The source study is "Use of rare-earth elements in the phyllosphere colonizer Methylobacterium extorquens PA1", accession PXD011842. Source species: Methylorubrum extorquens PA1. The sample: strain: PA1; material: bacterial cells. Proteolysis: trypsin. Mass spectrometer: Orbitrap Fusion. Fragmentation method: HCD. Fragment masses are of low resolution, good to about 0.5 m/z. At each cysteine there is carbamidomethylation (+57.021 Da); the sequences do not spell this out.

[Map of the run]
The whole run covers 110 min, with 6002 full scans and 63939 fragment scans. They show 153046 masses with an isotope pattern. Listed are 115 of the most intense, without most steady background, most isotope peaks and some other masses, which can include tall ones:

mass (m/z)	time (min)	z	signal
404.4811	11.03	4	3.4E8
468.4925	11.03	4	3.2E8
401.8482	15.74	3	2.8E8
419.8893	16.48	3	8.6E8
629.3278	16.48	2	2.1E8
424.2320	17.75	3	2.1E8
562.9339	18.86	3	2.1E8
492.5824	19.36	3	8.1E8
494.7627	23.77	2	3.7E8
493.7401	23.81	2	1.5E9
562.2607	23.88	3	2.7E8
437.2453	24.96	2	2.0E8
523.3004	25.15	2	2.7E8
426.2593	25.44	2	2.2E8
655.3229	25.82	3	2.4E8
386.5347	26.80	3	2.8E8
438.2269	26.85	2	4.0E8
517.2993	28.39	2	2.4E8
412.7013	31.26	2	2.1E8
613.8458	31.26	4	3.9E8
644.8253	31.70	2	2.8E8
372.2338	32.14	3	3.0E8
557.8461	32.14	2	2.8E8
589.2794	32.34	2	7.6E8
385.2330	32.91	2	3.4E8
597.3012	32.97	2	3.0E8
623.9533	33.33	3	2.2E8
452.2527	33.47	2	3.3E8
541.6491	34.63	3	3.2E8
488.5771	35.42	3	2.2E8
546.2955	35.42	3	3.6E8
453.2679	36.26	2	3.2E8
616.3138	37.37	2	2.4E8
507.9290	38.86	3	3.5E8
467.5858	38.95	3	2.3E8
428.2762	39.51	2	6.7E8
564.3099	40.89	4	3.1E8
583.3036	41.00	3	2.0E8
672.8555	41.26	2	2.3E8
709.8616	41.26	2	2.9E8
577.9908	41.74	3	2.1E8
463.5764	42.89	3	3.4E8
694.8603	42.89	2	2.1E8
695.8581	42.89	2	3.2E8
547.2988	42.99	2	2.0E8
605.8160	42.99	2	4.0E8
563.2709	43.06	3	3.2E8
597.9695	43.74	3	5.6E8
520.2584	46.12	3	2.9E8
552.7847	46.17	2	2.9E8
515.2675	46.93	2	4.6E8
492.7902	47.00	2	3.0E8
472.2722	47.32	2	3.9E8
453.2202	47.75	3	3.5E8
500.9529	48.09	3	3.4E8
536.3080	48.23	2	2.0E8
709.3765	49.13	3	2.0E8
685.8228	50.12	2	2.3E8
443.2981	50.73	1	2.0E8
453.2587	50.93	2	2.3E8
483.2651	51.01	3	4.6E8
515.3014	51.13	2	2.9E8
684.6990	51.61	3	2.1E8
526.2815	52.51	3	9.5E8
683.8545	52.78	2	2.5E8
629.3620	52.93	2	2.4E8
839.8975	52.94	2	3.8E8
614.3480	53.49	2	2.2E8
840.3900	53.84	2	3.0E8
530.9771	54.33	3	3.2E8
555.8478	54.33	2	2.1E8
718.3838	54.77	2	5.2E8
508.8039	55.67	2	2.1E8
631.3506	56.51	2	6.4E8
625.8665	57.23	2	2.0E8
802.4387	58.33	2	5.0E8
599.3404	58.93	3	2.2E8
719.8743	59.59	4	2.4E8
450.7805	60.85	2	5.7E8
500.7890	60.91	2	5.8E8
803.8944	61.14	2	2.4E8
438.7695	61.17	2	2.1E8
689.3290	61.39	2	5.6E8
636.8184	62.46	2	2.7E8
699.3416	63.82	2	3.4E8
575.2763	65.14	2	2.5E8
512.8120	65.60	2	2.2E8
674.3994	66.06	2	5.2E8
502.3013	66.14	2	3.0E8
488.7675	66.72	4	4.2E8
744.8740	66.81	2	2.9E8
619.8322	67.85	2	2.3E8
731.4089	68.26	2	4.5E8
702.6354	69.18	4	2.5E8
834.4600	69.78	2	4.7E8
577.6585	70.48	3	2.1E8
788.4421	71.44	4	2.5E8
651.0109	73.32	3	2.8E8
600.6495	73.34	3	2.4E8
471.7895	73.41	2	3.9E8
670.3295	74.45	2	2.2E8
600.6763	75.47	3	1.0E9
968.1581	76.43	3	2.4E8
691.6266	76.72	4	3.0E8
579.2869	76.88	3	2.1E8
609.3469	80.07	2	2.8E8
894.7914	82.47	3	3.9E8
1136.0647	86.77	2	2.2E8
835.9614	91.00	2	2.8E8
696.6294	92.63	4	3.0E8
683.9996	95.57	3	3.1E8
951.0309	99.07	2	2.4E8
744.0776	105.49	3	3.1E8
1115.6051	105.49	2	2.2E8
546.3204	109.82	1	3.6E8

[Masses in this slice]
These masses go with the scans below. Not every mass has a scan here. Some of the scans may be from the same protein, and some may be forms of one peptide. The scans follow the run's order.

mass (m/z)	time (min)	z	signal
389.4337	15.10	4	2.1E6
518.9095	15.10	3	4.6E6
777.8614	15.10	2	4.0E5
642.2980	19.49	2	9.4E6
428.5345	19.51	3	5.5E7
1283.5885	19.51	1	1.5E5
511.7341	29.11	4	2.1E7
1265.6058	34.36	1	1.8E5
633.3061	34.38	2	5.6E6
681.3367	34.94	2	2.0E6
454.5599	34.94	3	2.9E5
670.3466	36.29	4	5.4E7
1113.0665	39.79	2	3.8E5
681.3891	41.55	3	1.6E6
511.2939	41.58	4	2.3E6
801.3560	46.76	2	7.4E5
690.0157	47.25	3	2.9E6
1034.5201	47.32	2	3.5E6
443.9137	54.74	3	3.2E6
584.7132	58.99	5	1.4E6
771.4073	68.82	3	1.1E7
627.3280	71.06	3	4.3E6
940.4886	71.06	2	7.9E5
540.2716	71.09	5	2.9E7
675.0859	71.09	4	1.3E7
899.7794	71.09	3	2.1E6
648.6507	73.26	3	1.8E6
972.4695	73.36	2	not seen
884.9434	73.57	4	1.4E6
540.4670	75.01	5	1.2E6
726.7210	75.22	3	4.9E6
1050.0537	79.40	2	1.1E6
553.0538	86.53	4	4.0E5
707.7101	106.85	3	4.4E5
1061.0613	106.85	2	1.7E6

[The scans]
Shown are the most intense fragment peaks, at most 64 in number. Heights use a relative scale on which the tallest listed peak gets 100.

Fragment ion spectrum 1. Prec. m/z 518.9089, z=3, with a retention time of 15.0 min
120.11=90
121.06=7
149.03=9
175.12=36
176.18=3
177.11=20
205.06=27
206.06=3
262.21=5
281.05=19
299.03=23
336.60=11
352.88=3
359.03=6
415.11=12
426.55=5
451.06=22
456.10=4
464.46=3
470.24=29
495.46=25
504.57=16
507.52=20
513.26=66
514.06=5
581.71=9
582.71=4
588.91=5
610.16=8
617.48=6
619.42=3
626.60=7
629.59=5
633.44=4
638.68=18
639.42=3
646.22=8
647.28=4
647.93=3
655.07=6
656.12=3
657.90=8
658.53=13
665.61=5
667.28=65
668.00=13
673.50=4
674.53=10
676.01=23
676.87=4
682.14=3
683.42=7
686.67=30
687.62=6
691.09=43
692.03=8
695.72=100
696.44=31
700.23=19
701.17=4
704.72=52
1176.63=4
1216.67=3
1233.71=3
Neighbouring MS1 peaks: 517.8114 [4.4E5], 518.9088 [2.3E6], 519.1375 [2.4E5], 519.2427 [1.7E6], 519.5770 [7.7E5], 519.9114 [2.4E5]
Peptide call: FGGGGGDRFGGGSRDR
Match confidence: 0.99
Source protein: Putative transcriptional regulator, cold shock protein (TK0001_2794, A0A1P8QSU0, Methylorubrum extorquens)
Labelled peaks: 695.72 y15-H2O^2 | 120.11 imm F | 513.26 prec-H2O^3 | 704.72 y15^2 or y7 | 691.09 b15^2 | 175.12 y1 | 470.24 y15^3 | 205.06 b2 | 495.46 y9-H2O^2 | 676.01 y14^2 | 451.06 y14^3 | 177.11 a2 | 638.68 y13-H2O^2 | 504.57 y9^2 | 581.71 y11-H2O^2 | 610.16 y12-H2O^2 | 262.21 b3 | 629.59 y6-H2O | 633.44 b14^2 | 682.14 b15-H2O^2

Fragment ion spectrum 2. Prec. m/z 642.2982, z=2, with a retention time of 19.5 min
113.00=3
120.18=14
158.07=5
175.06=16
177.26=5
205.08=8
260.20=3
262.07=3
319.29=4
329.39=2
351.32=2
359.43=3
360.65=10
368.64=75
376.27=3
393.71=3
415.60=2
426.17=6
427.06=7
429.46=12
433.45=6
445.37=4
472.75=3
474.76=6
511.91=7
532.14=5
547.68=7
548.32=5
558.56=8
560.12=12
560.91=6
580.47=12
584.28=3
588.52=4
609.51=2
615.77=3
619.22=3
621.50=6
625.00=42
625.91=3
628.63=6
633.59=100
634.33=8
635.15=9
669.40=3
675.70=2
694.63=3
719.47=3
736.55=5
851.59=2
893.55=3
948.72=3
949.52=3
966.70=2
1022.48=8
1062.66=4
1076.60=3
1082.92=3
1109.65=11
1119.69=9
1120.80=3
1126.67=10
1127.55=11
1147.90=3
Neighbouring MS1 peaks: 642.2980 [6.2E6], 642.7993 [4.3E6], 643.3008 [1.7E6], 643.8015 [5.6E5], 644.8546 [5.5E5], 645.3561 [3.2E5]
Relative to scan 1, this peptide measures about 271.12 Da lighter. Shared peaks include scan 1's b2 and y1. Moved by the same mass, divided by the ion's charge: scan 1's y9^2 to 368.64 (y7^2 here).
Peptide call: FGGGGGDRFGGGSR
Match confidence: 0.99
Source protein: Putative transcriptional regulator, cold shock protein (TK0001_2794, A0A1P8QSU0, Methylorubrum extorquens)
Labelled peaks: 633.59 prec-H2O^2 | 368.64 y7^2 | 175.06 y1 | 580.47 y6 | 560.12 y13-H2O^2 | 1109.65 b13 | 1119.69 y13-NH3 | 205.08 b2 | 736.55 y7 | 548.32 b7 | 177.26 a2 | 1062.66 y12-NH3 | 1120.80 y13-NH3 13C | 719.47 y7-NH3

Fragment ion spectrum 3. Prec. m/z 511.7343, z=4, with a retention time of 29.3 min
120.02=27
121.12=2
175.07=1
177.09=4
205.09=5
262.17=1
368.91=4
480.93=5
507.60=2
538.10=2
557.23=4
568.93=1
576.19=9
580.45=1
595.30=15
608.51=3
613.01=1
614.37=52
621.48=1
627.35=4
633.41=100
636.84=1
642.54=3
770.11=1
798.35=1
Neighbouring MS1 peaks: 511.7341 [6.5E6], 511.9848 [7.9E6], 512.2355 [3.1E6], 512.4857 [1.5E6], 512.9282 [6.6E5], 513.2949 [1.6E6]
Peptide call: FGGGGGGDRFGGGGGDRFGGGSR
Match confidence: 0.75
Alternative assignments: FGGGGDRFGGGGGGGDRFGGGSR (prob. 0.25)
Different peptides fit this precursor.
Source protein: Putative transcriptional regulator, cold shock protein (TK0001_2794, A0A1P8QSU0, Methylorubrum extorquens), if the peptide is right
Labelled peaks (top candidate): 633.41 y22^3 or y14-H2O^2 | 614.37 y21^3 | 120.02 imm F | 595.30 y20^3 or b21^3 | 576.19 y19^3 or b20^3 | 205.09 b2 | 480.93 y15^3 | 368.91 y7^2 | 177.09 a2 | 642.54 y14^2

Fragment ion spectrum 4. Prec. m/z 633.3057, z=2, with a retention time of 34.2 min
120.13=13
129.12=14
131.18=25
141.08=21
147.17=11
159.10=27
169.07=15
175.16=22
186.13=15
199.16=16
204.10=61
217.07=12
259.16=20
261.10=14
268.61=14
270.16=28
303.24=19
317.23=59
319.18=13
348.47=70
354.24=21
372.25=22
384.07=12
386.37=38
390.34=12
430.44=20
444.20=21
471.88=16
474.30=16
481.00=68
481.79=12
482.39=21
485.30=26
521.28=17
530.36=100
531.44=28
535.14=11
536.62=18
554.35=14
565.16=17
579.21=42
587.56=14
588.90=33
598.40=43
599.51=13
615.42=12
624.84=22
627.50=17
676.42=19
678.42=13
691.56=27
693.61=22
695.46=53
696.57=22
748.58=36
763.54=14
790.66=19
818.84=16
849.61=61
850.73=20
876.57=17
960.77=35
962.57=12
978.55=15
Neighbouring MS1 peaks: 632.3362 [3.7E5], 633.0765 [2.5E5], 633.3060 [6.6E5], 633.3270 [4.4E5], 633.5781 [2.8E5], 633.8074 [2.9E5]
Peptide call: ASEETGCTILGK
Match confidence: 0.99
Source protein: Cysteine synthase A (KEC54_08120, A0AAX3WJ01, Methylorubrum extorquens)
Labelled peaks: 849.61 y8 | 204.10 y2 | 317.23 y3 | 748.58 y7 | 270.16 b3-H2O | 691.56 y6 | 159.10 b2 | 131.18 a2 | 141.08 b2-H2O | 430.44 y4 | 850.73 y8 13C | 978.55 y9 | 186.13 y2-H2O | 554.35 y10^2 | 129.12 y1-H2O | 147.17 y1

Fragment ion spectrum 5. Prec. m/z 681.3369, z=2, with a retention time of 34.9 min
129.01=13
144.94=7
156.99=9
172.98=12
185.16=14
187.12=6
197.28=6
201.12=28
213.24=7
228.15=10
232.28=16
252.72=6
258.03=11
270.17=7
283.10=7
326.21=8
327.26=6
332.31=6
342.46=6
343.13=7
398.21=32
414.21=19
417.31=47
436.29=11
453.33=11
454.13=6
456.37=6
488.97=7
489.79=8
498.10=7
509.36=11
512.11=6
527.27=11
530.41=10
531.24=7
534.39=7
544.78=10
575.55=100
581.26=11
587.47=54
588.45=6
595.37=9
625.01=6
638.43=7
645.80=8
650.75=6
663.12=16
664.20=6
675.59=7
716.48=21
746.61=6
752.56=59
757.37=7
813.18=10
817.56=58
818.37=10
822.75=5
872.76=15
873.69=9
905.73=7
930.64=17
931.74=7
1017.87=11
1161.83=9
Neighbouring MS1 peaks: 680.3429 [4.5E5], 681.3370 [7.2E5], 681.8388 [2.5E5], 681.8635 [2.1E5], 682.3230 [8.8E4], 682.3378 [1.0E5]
Peptide call: AEGSSITEGIGQGR
Match confidence: 0.99
Source protein: Cysteine synthase A (KEC54_08120, A0AAX3WJ01, Methylorubrum extorquens)
Labelled peaks: 817.56 y8 | 587.47 y6 | 417.31 y4 | 201.12 b2 | 716.48 y7 | 414.21 b5-H2O | 930.64 y9 | 232.28 y2 | 509.36 y10^2 | 527.27 b6-H2O | 818.37 y8 13C | 530.41 y5 | 1161.83 y12 | 757.37 b8-H2O | 931.74 y9 13C | 588.45 y6 13C

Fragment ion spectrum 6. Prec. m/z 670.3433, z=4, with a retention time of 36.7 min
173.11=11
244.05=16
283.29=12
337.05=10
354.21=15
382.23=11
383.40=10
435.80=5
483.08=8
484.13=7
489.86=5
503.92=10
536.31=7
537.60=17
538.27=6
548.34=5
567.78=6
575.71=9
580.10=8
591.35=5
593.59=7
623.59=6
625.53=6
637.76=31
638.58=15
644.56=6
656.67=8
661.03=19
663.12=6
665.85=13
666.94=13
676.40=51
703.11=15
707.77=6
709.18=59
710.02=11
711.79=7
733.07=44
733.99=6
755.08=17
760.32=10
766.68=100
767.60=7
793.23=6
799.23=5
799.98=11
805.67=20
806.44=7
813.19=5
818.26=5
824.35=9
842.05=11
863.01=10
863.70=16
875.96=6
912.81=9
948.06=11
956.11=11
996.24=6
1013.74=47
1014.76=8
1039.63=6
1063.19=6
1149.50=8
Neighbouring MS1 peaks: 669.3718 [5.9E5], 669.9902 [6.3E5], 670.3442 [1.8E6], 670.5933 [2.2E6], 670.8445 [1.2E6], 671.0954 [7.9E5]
Peptide call: GPQVTAVN[Deamidated]SVDTSTAEAAPPRREAPR
Match confidence: 0.80
Alternative assignments: anything else (prob. 0.20)
Source protein: Putative transcriptional regulator, cold shock protein (TK0001_2794, A0A1P8QSU0, Methylorubrum extorquens), if the peptide is right
Labelled peaks: 766.68 y22^3 | 709.18 y20^3 | 676.40 y19^3 | 1013.74 y19^2 | 733.07 y21^3 | 637.76 y18^3 | 805.67 y15^2 | 661.03 y12^2 | 537.60 y15^3 | 755.08 y14^2 | 354.21 a4 | 665.85 prec-H2O^4 | 283.29 b3 | 842.05 b18-H2O^2 or y24^3 | 948.06 b20^2 | 382.23 b4 | 956.11 y18^2 | 863.01 y16^2 | 503.92 y14^3 | 912.81 y17^2 | 575.71 y16^3 | 1149.50 y22^2 | 483.08 b5 | 536.31 b6-H2O | 1063.19 y20^2 | 489.86 y8^2

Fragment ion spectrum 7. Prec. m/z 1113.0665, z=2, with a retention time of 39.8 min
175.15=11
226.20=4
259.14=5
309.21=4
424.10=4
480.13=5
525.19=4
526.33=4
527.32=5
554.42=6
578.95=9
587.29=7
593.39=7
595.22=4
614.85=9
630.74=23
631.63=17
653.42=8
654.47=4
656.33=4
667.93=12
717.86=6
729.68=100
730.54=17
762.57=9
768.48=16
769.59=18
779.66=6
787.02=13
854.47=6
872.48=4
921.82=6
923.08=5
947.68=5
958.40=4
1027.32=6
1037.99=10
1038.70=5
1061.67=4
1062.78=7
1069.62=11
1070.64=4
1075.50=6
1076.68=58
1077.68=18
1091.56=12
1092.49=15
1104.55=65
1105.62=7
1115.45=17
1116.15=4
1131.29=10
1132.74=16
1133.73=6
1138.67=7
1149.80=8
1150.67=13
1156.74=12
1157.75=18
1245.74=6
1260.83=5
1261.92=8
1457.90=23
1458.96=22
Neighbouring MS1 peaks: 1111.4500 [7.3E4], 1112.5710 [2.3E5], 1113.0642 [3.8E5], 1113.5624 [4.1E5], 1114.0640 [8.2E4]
Peptide call: GPQVTAVN[Deamidated]SVDTSTAEAAPPRR
Match confidence: 0.30
Alternative assignments: anything else (prob. 0.70)
Source protein: Putative transcriptional regulator, cold shock protein (TK0001_2794, A0A1P8QSU0, Methylorubrum extorquens), if the peptide is right
Labelled peaks: 729.68 y14^2 | 1104.55 prec-H2O^2 | 1457.90 y14 | 1458.96 y14 13C | 768.48 b8 | 787.02 y15^2 | 1156.74 y11 | 175.15 y1 | 1069.62 b11 | 578.95 y11^2 | 653.42 b7 | 1138.67 y11-H2O | 554.42 b6 | 1038.70 y10-NH3 | 654.47 b7 13C | 1070.64 b11 13C

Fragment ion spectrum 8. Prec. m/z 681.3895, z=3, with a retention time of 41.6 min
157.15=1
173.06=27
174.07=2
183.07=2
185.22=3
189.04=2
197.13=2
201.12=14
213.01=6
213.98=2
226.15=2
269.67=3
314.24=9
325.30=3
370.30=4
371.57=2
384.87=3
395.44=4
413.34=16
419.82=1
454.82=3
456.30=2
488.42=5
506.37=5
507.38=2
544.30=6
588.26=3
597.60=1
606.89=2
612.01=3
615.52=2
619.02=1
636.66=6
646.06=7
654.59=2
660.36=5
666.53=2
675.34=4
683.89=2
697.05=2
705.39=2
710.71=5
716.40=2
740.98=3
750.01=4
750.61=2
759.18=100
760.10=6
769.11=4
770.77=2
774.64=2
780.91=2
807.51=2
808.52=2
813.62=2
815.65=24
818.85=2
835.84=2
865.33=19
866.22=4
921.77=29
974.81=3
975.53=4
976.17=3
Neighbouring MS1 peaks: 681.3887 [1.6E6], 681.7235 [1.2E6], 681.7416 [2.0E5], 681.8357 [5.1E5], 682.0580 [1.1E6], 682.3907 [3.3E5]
Peptide call: TVIVIPETQSAEKKETLR
Match confidence: 0.90
Source protein: Cysteine synthase A (KEC54_08120, A0AAX3WJ01, Methylorubrum extorquens)
Labelled peaks: 759.18 y13^2 | 921.77 y16^2 | 173.06 a2 | 815.65 y14^2 | 865.33 y15^2 | 413.34 b4 | 201.12 b2 | 314.24 b3 | 646.06 y11^2

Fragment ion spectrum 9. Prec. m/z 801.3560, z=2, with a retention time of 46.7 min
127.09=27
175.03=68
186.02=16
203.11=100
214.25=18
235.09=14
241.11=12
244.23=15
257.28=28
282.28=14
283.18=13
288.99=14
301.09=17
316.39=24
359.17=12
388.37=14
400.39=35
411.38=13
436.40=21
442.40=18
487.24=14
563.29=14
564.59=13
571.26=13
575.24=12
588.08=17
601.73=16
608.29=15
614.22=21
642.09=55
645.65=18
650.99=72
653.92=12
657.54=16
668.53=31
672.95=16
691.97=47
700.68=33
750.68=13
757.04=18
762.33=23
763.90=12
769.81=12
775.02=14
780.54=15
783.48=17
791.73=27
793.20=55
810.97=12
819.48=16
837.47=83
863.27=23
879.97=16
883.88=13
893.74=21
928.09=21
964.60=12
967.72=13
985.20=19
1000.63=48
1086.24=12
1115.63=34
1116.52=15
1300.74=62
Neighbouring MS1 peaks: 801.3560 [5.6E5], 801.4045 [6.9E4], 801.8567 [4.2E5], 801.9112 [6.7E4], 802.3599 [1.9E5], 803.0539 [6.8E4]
Peptide call: AMVGGADYGESQFNR
Match confidence: 0.99
Source protein: PBP1A family penicillin-binding protein (KEC54_04640, A0AAX3WJL1, Methylorubrum extorquens)
Labelled peaks: 203.11 b2 | 837.47 y7 | 650.99 y12^2 | 175.03 y1 or a2 | 1300.74 y12 | 642.09 y12-H2O^2 | 1000.63 y8 | 1115.63 y9 | 700.68 y13^2 | 436.40 y3 | 819.48 y7-H2O | 1116.52 y9 13C | 780.54 y6 | 388.37 a5 | 487.24 b6 | 564.59 y4 | 359.17 b4

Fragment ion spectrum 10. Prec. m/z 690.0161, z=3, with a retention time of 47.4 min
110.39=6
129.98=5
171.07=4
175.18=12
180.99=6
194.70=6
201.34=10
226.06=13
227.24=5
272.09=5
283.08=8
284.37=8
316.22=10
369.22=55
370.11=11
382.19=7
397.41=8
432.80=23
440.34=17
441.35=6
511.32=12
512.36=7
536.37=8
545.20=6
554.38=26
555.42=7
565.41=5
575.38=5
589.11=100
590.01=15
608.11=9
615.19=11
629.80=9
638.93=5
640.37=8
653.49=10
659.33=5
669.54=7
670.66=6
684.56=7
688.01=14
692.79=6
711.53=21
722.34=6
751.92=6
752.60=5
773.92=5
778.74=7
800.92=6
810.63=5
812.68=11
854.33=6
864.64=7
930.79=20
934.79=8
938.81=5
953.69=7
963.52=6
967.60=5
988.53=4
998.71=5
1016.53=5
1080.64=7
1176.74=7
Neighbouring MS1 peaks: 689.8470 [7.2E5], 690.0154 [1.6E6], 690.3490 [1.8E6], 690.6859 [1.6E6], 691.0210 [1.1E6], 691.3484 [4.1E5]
Peptide call: GPQVTAVNSVDTSTAEAAPPR
Match confidence: 0.99
Source protein: Putative transcriptional regulator, cold shock protein (TK0001_2794, A0A1P8QSU0, Methylorubrum extorquens)
Labelled peaks: 369.22 y3 | 554.38 b6 | 711.53 y7 | 440.34 y4 | 511.32 y5 | 175.18 y1 | 812.68 y8 | 370.11 y3 13C | 653.49 b7 | 608.11 y12^2 | 283.08 b3 | 640.37 y6 | 536.37 b6-H2O | 555.42 b6 13C | 953.69 b10 | 382.19 b4 | 441.35 y4 13C | 272.09 y2

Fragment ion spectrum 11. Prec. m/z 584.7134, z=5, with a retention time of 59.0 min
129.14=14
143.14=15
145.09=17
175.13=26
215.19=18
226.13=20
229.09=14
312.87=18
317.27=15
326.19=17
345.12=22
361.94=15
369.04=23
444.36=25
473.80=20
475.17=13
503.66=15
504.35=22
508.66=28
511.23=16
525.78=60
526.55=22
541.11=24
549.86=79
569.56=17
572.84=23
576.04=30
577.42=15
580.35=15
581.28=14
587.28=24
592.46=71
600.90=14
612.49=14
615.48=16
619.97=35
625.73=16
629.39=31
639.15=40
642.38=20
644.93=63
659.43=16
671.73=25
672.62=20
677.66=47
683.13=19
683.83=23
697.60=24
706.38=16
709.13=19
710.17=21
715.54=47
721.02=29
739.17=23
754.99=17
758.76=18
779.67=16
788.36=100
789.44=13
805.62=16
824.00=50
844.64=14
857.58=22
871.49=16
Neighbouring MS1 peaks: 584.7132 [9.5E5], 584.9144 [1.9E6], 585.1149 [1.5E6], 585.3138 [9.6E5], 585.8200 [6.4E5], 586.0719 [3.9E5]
Peptide call: no confident match

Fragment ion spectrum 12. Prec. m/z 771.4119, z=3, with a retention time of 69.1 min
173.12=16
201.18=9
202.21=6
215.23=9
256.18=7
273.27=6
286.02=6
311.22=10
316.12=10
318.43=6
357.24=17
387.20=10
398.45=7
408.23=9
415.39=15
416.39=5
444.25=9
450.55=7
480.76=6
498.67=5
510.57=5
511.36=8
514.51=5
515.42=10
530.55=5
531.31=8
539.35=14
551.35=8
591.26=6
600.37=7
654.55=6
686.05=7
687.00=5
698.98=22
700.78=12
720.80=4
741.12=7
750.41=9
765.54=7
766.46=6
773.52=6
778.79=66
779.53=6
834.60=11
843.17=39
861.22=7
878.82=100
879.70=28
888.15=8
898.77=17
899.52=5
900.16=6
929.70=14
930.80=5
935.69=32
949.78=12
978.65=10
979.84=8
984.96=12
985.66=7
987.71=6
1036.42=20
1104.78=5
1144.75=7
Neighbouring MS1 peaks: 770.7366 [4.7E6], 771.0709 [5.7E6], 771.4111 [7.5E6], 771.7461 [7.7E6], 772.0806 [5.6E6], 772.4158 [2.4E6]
Peptide call: AGLDSLAEGQQVTLGVVEGQKGR
Match confidence: 0.99
Source protein: Putative transcriptional regulator, cold shock protein (TK0001_2794, A0A1P8QSU0, Methylorubrum extorquens)
Labelled peaks: 878.82 y17^2 | 778.79 y15^2 | 843.17 y16^2 | 1036.42 y20^2 | 357.24 b4 | 415.39 y12^3 | 929.70 y9 | 539.35 b6-H2O | 978.65 y19^2 | 387.20 y7^2 | 215.23 y2-NH3 | 444.25 b5 | 750.41 y14^2 | 686.05 y13^2 | 273.27 y5^2 | 773.52 y7 | 930.80 y9 13C

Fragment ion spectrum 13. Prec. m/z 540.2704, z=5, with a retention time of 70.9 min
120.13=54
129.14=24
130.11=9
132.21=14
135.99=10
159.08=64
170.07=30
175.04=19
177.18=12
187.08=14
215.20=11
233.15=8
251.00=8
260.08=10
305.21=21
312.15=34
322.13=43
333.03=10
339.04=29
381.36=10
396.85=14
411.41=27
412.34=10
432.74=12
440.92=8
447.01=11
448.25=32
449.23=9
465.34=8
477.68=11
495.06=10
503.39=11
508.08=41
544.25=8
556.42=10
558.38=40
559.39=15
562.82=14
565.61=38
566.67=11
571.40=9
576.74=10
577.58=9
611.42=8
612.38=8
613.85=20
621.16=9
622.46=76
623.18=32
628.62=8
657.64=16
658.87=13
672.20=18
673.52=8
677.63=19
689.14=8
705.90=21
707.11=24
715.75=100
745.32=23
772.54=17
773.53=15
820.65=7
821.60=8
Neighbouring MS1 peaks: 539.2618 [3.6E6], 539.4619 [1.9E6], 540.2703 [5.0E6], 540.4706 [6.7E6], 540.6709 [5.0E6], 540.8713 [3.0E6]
Peptide call: WYDPAKGFGFVSVNDGGKDVFVHR
Match confidence: 0.99
Source protein: Putative transcriptional regulator, cold shock protein (TK0001_2794, A0A1P8QSU0, Methylorubrum extorquens)
Labelled peaks: 715.75 y13^2 | 622.46 y11^2 | 159.08 imm W | 120.13 imm F | 322.13 a2 | 508.08 y9^2 | 558.38 y4 | 565.61 y10^2 | 312.15 y2 | 411.41 y3 | 175.04 y1 | 672.20 y12^2 | 772.54 y6 | 657.64 y5 | 559.39 y4 13C | 135.99 imm Y | 412.34 y3 13C | 381.36 b6^2 | 544.25 b4-H2O | 689.14 y19^3 | 465.34 b3

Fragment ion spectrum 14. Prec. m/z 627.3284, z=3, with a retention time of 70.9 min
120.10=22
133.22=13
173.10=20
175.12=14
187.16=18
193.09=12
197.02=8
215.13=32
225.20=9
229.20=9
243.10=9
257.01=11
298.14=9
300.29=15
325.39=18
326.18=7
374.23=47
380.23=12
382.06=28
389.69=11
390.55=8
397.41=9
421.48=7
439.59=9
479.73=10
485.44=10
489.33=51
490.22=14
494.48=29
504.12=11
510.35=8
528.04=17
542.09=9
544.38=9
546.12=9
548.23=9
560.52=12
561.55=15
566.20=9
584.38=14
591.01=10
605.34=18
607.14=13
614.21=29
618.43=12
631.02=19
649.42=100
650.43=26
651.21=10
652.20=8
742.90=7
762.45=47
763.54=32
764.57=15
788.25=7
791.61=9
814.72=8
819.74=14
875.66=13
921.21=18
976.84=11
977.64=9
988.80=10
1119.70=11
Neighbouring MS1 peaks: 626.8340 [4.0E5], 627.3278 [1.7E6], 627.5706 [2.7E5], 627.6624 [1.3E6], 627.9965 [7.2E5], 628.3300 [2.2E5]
Peptide call: ELGPGHTIVTILCDGAAR
Match confidence: 0.99
Source protein: Cysteine synthase A (KEC54_08120, A0AAX3WJ01, Methylorubrum extorquens)
Labelled peaks: 649.42 y6 | 489.33 y5 | 374.23 y4 | 762.45 y7 | 215.13 a2 | 494.48 b10-H2O^2 | 382.06 y7^2 | 650.43 y6 13C | 325.39 y6^2 | 528.04 y15^3 | 300.29 b3 or y3-NH3 | 175.12 y1 | 490.22 y5 13C | 819.74 y16^2 | 875.66 y8 | 397.41 b4 | 225.20 b2-H2O | 229.20 y2-NH3 | 243.10 b2

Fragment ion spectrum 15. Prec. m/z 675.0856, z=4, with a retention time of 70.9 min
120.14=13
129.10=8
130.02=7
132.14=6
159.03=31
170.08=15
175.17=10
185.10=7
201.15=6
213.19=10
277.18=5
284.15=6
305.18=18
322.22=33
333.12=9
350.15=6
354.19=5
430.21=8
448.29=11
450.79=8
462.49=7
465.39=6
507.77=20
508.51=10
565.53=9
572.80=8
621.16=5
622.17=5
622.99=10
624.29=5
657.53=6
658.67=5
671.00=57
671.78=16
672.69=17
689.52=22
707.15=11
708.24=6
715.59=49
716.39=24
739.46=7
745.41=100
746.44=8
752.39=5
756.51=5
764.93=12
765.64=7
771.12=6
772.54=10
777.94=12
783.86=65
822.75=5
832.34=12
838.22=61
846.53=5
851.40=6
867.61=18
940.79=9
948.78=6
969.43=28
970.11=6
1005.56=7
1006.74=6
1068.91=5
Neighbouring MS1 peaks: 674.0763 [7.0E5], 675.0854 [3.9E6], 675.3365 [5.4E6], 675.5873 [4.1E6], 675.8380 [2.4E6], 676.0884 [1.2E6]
The same neutral mass as scan 13, in a different charge state and at about the same time. Shared peaks include that scan's y1, y5, y6, y9^2, y10^2 and y13^2.
Peptide call: WYDPAKGFGFVSVNDGGKDVFVHR
Match confidence: 0.99
Source protein: Putative transcriptional regulator, cold shock protein (TK0001_2794, A0A1P8QSU0, Methylorubrum extorquens)
Labelled peaks: 745.41 y21^3 | 783.86 y22^3 | 838.22 y15^2 or y23^3 | 671.00 prec-H2O^4 | 715.59 y13^2 | 322.22 a2 | 159.03 imm W | 969.43 y18^2 | 507.77 y9^2 | 120.14 imm F | 764.93 y14^2 | 175.17 y1 | 772.54 y6 | 940.79 y17^2 | 565.53 y10^2 | 450.79 y7^2 | 657.53 y5 | 350.15 b2

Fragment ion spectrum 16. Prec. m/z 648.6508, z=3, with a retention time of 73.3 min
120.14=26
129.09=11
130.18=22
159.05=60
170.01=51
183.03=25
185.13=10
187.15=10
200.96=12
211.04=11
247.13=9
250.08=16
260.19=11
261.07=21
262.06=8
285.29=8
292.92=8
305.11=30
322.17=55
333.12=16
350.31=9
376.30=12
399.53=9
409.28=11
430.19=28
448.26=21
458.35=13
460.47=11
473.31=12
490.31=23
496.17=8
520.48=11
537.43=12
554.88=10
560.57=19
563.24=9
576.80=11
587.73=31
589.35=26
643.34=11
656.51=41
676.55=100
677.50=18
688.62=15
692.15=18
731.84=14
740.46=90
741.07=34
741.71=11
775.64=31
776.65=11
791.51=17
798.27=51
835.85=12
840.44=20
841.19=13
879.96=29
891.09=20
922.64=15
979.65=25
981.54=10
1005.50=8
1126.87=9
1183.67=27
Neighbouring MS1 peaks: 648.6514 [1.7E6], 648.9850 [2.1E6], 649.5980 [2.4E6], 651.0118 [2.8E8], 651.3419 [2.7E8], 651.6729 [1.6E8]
Peptide call: WYDPAKGFGFVSVNDGGK
Match confidence: 0.99
Source protein: Putative transcriptional regulator, cold shock protein (TK0001_2794, A0A1P8QSU0, Methylorubrum extorquens)
Labelled peaks: 676.55 y7 | 740.46 y15^2 | 159.05 imm W | 322.17 a2 | 798.27 y16^2 | 656.51 y13^2 | 775.64 y8 | 1183.67 y12 | 120.14 imm F | 589.35 y6 | 979.65 y10 | 490.31 y5 | 130.18 y1-NH3 | 261.07 y3 | 677.50 y7 13C | 692.15 y14^2 | 922.64 y9 | 473.31 y5-NH3 | 376.30 y4 | 776.65 y8 13C | 129.09 y1-H2O | 187.15 y2-NH3 | 350.31 b2

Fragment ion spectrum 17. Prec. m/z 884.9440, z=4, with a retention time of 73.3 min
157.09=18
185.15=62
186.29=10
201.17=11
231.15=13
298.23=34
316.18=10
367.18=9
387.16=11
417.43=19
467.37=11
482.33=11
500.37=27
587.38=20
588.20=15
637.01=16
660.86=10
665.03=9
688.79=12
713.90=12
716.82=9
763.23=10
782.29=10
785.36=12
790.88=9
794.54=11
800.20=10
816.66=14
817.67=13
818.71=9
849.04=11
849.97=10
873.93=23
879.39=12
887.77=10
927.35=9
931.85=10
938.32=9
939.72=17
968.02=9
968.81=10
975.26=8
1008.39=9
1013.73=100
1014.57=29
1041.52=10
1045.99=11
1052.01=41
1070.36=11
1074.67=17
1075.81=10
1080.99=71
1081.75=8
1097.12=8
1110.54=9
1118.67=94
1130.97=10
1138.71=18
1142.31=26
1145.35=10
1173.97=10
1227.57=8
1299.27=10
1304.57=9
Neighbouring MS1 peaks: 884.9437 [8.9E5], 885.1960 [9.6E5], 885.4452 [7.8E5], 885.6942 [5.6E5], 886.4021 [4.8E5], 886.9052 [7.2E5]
Peptide call: IALSDPEGSALHAYYSTGTLKAEGSSITEGIGQGR
Match confidence: 0.90
Source protein: Cysteine synthase A (KEC54_08120, A0AAX3WJ01, Methylorubrum extorquens)
Labelled peaks: 1118.67 y33^3 | 1080.99 y32^3 | 185.15 b2 | 298.23 b3 | 500.37 b5 | 587.38 y6 | 417.43 y4 | 482.33 b5-H2O | 1173.97 y23^2 | 968.02 b19^2 | 975.26 y20^2

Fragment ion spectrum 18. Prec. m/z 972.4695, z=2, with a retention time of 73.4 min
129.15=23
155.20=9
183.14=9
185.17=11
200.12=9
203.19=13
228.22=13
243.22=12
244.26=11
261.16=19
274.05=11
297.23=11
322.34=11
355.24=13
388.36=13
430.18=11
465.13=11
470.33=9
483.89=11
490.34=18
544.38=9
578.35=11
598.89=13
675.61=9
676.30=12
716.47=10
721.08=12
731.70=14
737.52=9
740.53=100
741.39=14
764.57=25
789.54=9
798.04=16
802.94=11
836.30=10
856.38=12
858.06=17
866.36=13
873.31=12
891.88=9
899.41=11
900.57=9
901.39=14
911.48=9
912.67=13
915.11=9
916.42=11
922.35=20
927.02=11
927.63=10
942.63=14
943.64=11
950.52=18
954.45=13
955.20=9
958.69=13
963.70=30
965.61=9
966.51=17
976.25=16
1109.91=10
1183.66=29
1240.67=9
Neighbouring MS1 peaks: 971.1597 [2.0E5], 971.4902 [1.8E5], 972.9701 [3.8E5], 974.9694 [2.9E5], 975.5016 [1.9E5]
The same neutral mass as scan 16, in a different charge state and at about the same time. The peaks in common include that scan's y3, y5, y7, y9, y12, y15^2 and y16^2.
Peptide call: WYDPAKGFGFVSVNDGGK
Match confidence: 0.99
Source protein: Putative transcriptional regulator, cold shock protein (TK0001_2794, A0A1P8QSU0, Methylorubrum extorquens)
Labelled peaks: 740.53 y15^2 | 963.70 prec-H2O^2 | 1183.66 y12 | 129.15 y1-H2O | 922.35 y9 | 261.16 y3 | 490.34 y5 | 798.04 y16^2 | 243.22 y3-H2O | 676.30 y7 | 465.13 b3 | 544.38 b4-H2O | 965.61 b8

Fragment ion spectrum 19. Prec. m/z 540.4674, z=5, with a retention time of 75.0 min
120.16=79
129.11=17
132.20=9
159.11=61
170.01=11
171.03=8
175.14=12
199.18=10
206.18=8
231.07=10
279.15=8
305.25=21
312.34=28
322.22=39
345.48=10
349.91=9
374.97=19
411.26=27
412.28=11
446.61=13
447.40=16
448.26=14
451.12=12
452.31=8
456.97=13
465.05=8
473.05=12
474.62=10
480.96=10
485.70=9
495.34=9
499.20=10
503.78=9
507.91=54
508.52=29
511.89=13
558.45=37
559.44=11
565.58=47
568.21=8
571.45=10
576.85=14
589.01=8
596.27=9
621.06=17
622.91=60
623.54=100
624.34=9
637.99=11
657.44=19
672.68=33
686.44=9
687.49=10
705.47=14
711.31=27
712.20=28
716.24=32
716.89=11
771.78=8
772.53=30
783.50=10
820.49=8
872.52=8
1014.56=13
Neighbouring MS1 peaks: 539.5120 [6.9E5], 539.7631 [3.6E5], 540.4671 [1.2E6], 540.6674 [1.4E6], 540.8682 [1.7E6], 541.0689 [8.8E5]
Relative to scan 13, this peptide measures about 0.99 Da heavier. The peaks in common include scan 13's y4, y5, y6, y9^2, y10^2, y11^2, y12^2 and y13^2.
Peptide call: WYDPAKGFGFVSVN[Deamidated]DGGKDVFVHR
Match confidence: 0.95
Source protein: Putative transcriptional regulator, cold shock protein (TK0001_2794, A0A1P8QSU0, Methylorubrum extorquens)
Labelled peaks: 120.16 imm F | 159.11 imm W | 622.91 y11^2 | 507.91 y9^2 | 565.58 y10^2 | 322.22 a2 | 558.45 y4 | 672.68 y12^2 | 716.24 y13^2 | 772.53 y6 | 312.34 y2 | 411.26 y3 | 657.44 y5 | 1014.56 y9 | 511.89 b9^2 | 175.14 y1 | 559.44 y4 13C | 206.18 y3^2

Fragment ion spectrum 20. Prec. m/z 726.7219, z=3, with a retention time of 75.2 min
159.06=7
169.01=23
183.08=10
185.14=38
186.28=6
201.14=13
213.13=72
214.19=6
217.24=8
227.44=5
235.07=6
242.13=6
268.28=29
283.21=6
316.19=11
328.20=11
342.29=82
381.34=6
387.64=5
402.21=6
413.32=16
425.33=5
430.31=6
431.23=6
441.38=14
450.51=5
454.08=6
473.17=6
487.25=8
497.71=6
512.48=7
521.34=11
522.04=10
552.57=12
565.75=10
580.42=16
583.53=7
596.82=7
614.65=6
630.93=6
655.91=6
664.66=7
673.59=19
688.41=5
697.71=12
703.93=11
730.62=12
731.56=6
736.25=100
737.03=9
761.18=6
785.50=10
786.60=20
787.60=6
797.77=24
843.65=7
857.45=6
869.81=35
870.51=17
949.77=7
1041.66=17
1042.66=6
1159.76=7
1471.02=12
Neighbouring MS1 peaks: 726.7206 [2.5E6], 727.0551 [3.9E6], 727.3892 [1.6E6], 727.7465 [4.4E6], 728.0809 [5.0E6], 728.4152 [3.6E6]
Peptide call: LVEVPAVPFANPNNYVHAAR
Match confidence: 0.90
Source protein: Cysteine synthase A (KEC54_08120, A0AAX3WJ01, Methylorubrum extorquens)
Labelled peaks: 736.25 y13^2 | 342.29 b3 | 213.13 b2 | 185.14 a2 | 869.81 y16^2 | 1041.66 y9 | 580.42 y16^3 | 413.32 a4 | 441.38 b4 | 521.34 y9^2 or b5-NH3 | 785.50 y14^2 | 512.48 b10^2 | 1042.66 y9 13C

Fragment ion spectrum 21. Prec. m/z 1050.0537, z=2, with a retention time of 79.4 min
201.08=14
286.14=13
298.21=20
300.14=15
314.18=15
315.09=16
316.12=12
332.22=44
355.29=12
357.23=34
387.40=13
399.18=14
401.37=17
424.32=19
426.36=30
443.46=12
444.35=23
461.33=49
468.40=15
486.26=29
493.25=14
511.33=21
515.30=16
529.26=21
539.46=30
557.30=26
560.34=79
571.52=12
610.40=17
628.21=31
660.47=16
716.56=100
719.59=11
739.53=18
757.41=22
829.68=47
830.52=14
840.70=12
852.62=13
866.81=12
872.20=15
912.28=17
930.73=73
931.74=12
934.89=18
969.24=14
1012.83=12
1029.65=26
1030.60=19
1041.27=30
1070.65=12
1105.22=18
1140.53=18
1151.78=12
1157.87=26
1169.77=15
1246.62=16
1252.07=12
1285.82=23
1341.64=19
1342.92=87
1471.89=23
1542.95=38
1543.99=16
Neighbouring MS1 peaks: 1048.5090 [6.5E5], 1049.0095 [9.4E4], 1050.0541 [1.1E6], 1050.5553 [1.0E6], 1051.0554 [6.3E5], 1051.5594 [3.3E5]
Against scan 12, the neutral mass is about 213.12 Da lighter. Recurring here: scan 12's b4 and b5. Moved by the same mass, divided by the ion's charge: scan 12's y7 to 560.34 (y5 here), y9 to 716.56 (y7 here), y19^2 to 872.20 (y17^2 here).
Peptide call: AGLDSLAEGQQVTLGVVEGQK
Match confidence: 0.99
Source protein: Putative transcriptional regulator, cold shock protein (TK0001_2794, A0A1P8QSU0, Methylorubrum extorquens)
Labelled peaks: 716.56 y7 | 1342.92 y13 | 560.34 y5 | 930.73 y9 | 461.33 y4 | 829.68 y8 | 332.22 y3 | 1542.95 y15 | 357.23 b4 | 628.21 b7 | 1041.27 prec-H2O^2 | 426.36 b5-H2O | 539.46 b6-H2O | 1157.87 y11 | 557.30 b6 | 1029.65 y10 | 1471.89 y14 | 1285.82 y12 | 444.35 b5 | 757.41 b8 | 529.26 a6 | 1030.60 y10 13C | 739.53 b8-H2O | 610.40 b7-H2O | 1543.99 y15 13C | 1169.77 b12 | 314.18 y3-H2O | 872.20 y17^2 | 830.52 y8 13C | 1070.65 b11 | 1151.78 b12-H2O | 931.74 y9 13C

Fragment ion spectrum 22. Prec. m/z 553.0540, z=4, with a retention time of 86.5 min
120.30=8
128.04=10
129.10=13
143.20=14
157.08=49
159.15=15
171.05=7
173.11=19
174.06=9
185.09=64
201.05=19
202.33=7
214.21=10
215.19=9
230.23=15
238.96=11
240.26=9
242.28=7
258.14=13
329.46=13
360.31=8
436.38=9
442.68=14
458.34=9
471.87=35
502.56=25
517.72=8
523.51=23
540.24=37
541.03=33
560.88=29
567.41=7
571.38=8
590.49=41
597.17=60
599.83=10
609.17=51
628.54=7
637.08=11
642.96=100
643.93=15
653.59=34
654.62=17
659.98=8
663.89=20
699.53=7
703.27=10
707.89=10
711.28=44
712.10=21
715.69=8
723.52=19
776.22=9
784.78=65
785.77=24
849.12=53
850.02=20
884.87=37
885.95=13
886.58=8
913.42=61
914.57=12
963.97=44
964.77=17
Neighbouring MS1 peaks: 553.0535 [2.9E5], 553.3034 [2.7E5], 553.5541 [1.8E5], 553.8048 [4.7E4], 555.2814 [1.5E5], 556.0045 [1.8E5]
Peptide call: IAVTGAEFDLLHALCLRPGR
Match confidence: 0.99
Source protein: Regulatory protein VirG (Mchl_4066, B7KZT5, Methylorubrum extorquens)
Labelled peaks: 642.96 y17^3 | 784.78 y13^2 | 185.09 b2 | 913.42 y16^2 | 597.17 y10^2 | 849.12 y14^2 | 609.17 y16^3 | 157.08 a2 or y1-H2O | 711.28 y12^2 | 963.97 y17^2 | 884.87 y15^2 | 540.24 y9^2 | 471.87 y8^2 | 653.59 y11^2 | 523.51 y13^3 | 214.21 y2-H2O | 436.38 y7^2 or y11^3 | 120.30 imm F | 886.58 b9-H2O | 699.53 y19^3

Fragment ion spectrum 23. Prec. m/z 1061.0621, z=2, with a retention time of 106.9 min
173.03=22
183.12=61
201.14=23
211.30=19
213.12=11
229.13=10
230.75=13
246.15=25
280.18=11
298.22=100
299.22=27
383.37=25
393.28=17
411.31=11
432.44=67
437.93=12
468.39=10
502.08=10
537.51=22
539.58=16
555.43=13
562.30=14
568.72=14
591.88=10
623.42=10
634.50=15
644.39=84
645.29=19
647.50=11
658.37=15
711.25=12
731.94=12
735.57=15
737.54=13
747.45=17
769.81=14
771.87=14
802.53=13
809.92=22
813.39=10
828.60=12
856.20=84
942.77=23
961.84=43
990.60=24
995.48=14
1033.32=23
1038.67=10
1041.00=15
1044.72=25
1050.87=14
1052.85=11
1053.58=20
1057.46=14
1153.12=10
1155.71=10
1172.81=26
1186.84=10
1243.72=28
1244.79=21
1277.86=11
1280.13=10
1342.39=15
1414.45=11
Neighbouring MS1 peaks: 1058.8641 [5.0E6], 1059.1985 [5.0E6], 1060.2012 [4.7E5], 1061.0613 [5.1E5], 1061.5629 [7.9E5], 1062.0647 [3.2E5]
Peptide call: SLPIPAWLAETGGALPDWRA
Match confidence: 0.99
Source protein: Cysteine synthase A (KEC54_08120, A0AAX3WJ01, Methylorubrum extorquens)
Labelled peaks: 298.22 b3 | 644.39 y5 | 856.20 y16^2 | 432.44 y3 | 183.12 b2-H2O | 1243.72 y12 | 1172.81 y11 | 246.15 y2 | 383.37 a4 | 201.14 b2 | 942.77 y9 | 173.03 a2 | 1244.79 y12 13C | 645.29 y5 13C | 393.28 b4-H2O | 747.45 b7-H2O | 737.54 a7 | 828.60 y7 | 280.18 b3-H2O | 411.31 b4 | 229.13 y2-NH3 | 1155.71 y11-NH3

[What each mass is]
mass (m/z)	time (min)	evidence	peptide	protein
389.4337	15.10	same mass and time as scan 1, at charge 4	FGGGGGDRFGGGSRDR	Putative transcriptional regulator, cold shock protein (A0A1P8QSU0)
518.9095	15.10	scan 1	FGGGGGDRFGGGSRDR	Putative transcriptional regulator, cold shock protein (A0A1P8QSU0)
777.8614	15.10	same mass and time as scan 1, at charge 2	FGGGGGDRFGGGSRDR	Putative transcriptional regulator, cold shock protein (A0A1P8QSU0)
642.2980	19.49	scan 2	FGGGGGDRFGGGSR	Putative transcriptional regulator, cold shock protein (A0A1P8QSU0)
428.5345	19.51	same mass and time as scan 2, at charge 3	FGGGGGDRFGGGSR	Putative transcriptional regulator, cold shock protein (A0A1P8QSU0)
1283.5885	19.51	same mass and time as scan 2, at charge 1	FGGGGGDRFGGGSR	Putative transcriptional regulator, cold shock protein (A0A1P8QSU0)
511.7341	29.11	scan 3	FGGGGGGDRFGGGGGDRFGGGSR (uncertain)	Putative transcriptional regulator, cold shock protein (A0A1P8QSU0), if the peptide is right
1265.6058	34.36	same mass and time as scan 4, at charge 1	ASEETGCTILGK	Cysteine synthase A (A0AAX3WJ01)
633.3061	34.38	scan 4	ASEETGCTILGK	Cysteine synthase A (A0AAX3WJ01)
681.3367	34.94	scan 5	AEGSSITEGIGQGR	Cysteine synthase A (A0AAX3WJ01)
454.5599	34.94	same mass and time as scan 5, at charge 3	AEGSSITEGIGQGR	Cysteine synthase A (A0AAX3WJ01)
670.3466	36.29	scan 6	GPQVTAVN[Deamidated]SVDTSTAEAAPPRREAPR (uncertain)	Putative transcriptional regulator, cold shock protein (A0A1P8QSU0), if the peptide is right
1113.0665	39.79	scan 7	GPQVTAVN[Deamidated]SVDTSTAEAAPPRR (only a guess)	Putative transcriptional regulator, cold shock protein (A0A1P8QSU0), if the peptide is right
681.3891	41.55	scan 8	TVIVIPETQSAEKKETLR	Cysteine synthase A (A0AAX3WJ01)
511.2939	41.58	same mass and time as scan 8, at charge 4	TVIVIPETQSAEKKETLR	Cysteine synthase A (A0AAX3WJ01)
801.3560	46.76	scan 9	AMVGGADYGESQFNR	PBP1A family penicillin-binding protein (A0AAX3WJL1)
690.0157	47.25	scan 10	GPQVTAVNSVDTSTAEAAPPR	Putative transcriptional regulator, cold shock protein (A0A1P8QSU0)
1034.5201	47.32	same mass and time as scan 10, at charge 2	GPQVTAVNSVDTSTAEAAPPR	Putative transcriptional regulator, cold shock protein (A0A1P8QSU0)
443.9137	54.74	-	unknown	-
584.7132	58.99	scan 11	unknown	-
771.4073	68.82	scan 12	AGLDSLAEGQQVTLGVVEGQKGR	Putative transcriptional regulator, cold shock protein (A0A1P8QSU0)
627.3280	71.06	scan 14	ELGPGHTIVTILCDGAAR	Cysteine synthase A (A0AAX3WJ01)
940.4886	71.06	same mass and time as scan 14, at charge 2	ELGPGHTIVTILCDGAAR	Cysteine synthase A (A0AAX3WJ01)
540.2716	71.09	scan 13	WYDPAKGFGFVSVNDGGKDVFVHR	Putative transcriptional regulator, cold shock protein (A0A1P8QSU0)
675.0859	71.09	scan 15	WYDPAKGFGFVSVNDGGKDVFVHR	Putative transcriptional regulator, cold shock protein (A0A1P8QSU0)
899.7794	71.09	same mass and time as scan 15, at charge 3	WYDPAKGFGFVSVNDGGKDVFVHR	Putative transcriptional regulator, cold shock protein (A0A1P8QSU0)
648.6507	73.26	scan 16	WYDPAKGFGFVSVNDGGK	Putative transcriptional regulator, cold shock protein (A0A1P8QSU0)
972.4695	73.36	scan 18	WYDPAKGFGFVSVNDGGK	Putative transcriptional regulator, cold shock protein (A0A1P8QSU0)
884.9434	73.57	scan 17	IALSDPEGSALHAYYSTGTLKAEGSSITEGIGQGR	Cysteine synthase A (A0AAX3WJ01)
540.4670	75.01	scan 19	WYDPAKGFGFVSVN[Deamidated]DGGKDVFVHR	Putative transcriptional regulator, cold shock protein (A0A1P8QSU0)
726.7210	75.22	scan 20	LVEVPAVPFANPNNYVHAAR	Cysteine synthase A (A0AAX3WJ01)
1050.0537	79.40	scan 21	AGLDSLAEGQQVTLGVVEGQK	Putative transcriptional regulator, cold shock protein (A0A1P8QSU0)
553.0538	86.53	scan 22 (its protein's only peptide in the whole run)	IAVTGAEFDLLHALCLRPGR	Regulatory protein VirG (B7KZT5) (rests on one peptide)
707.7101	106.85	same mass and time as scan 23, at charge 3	SLPIPAWLAETGGALPDWRA	Cysteine synthase A (A0AAX3WJ01)
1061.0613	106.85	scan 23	SLPIPAWLAETGGALPDWRA	Cysteine synthase A (A0AAX3WJ01)

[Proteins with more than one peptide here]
- Scans 1, 2, 10, 12, 13, 15, 16, 18, 19 and 21: 7 peptides of Putative transcriptional regulator, cold shock protein (TK0001_2794, A0A1P8QSU0, Methylorubrum extorquens). These scans cover residues 134-154, 176-191, 219-242 and 248-270 of its 279 residues. Scans 3, 6 and 7 may belong here too.
- Scans 4, 5, 8, 14, 17, 20 and 23: 7 peptides of Cysteine synthase A (KEC54_08120, A0AAX3WJ01, Methylorubrum extorquens). These scans cover residues 26-37, 94-111, 117-136, 210-244, 297-314 and 329-348 of its 348 residues.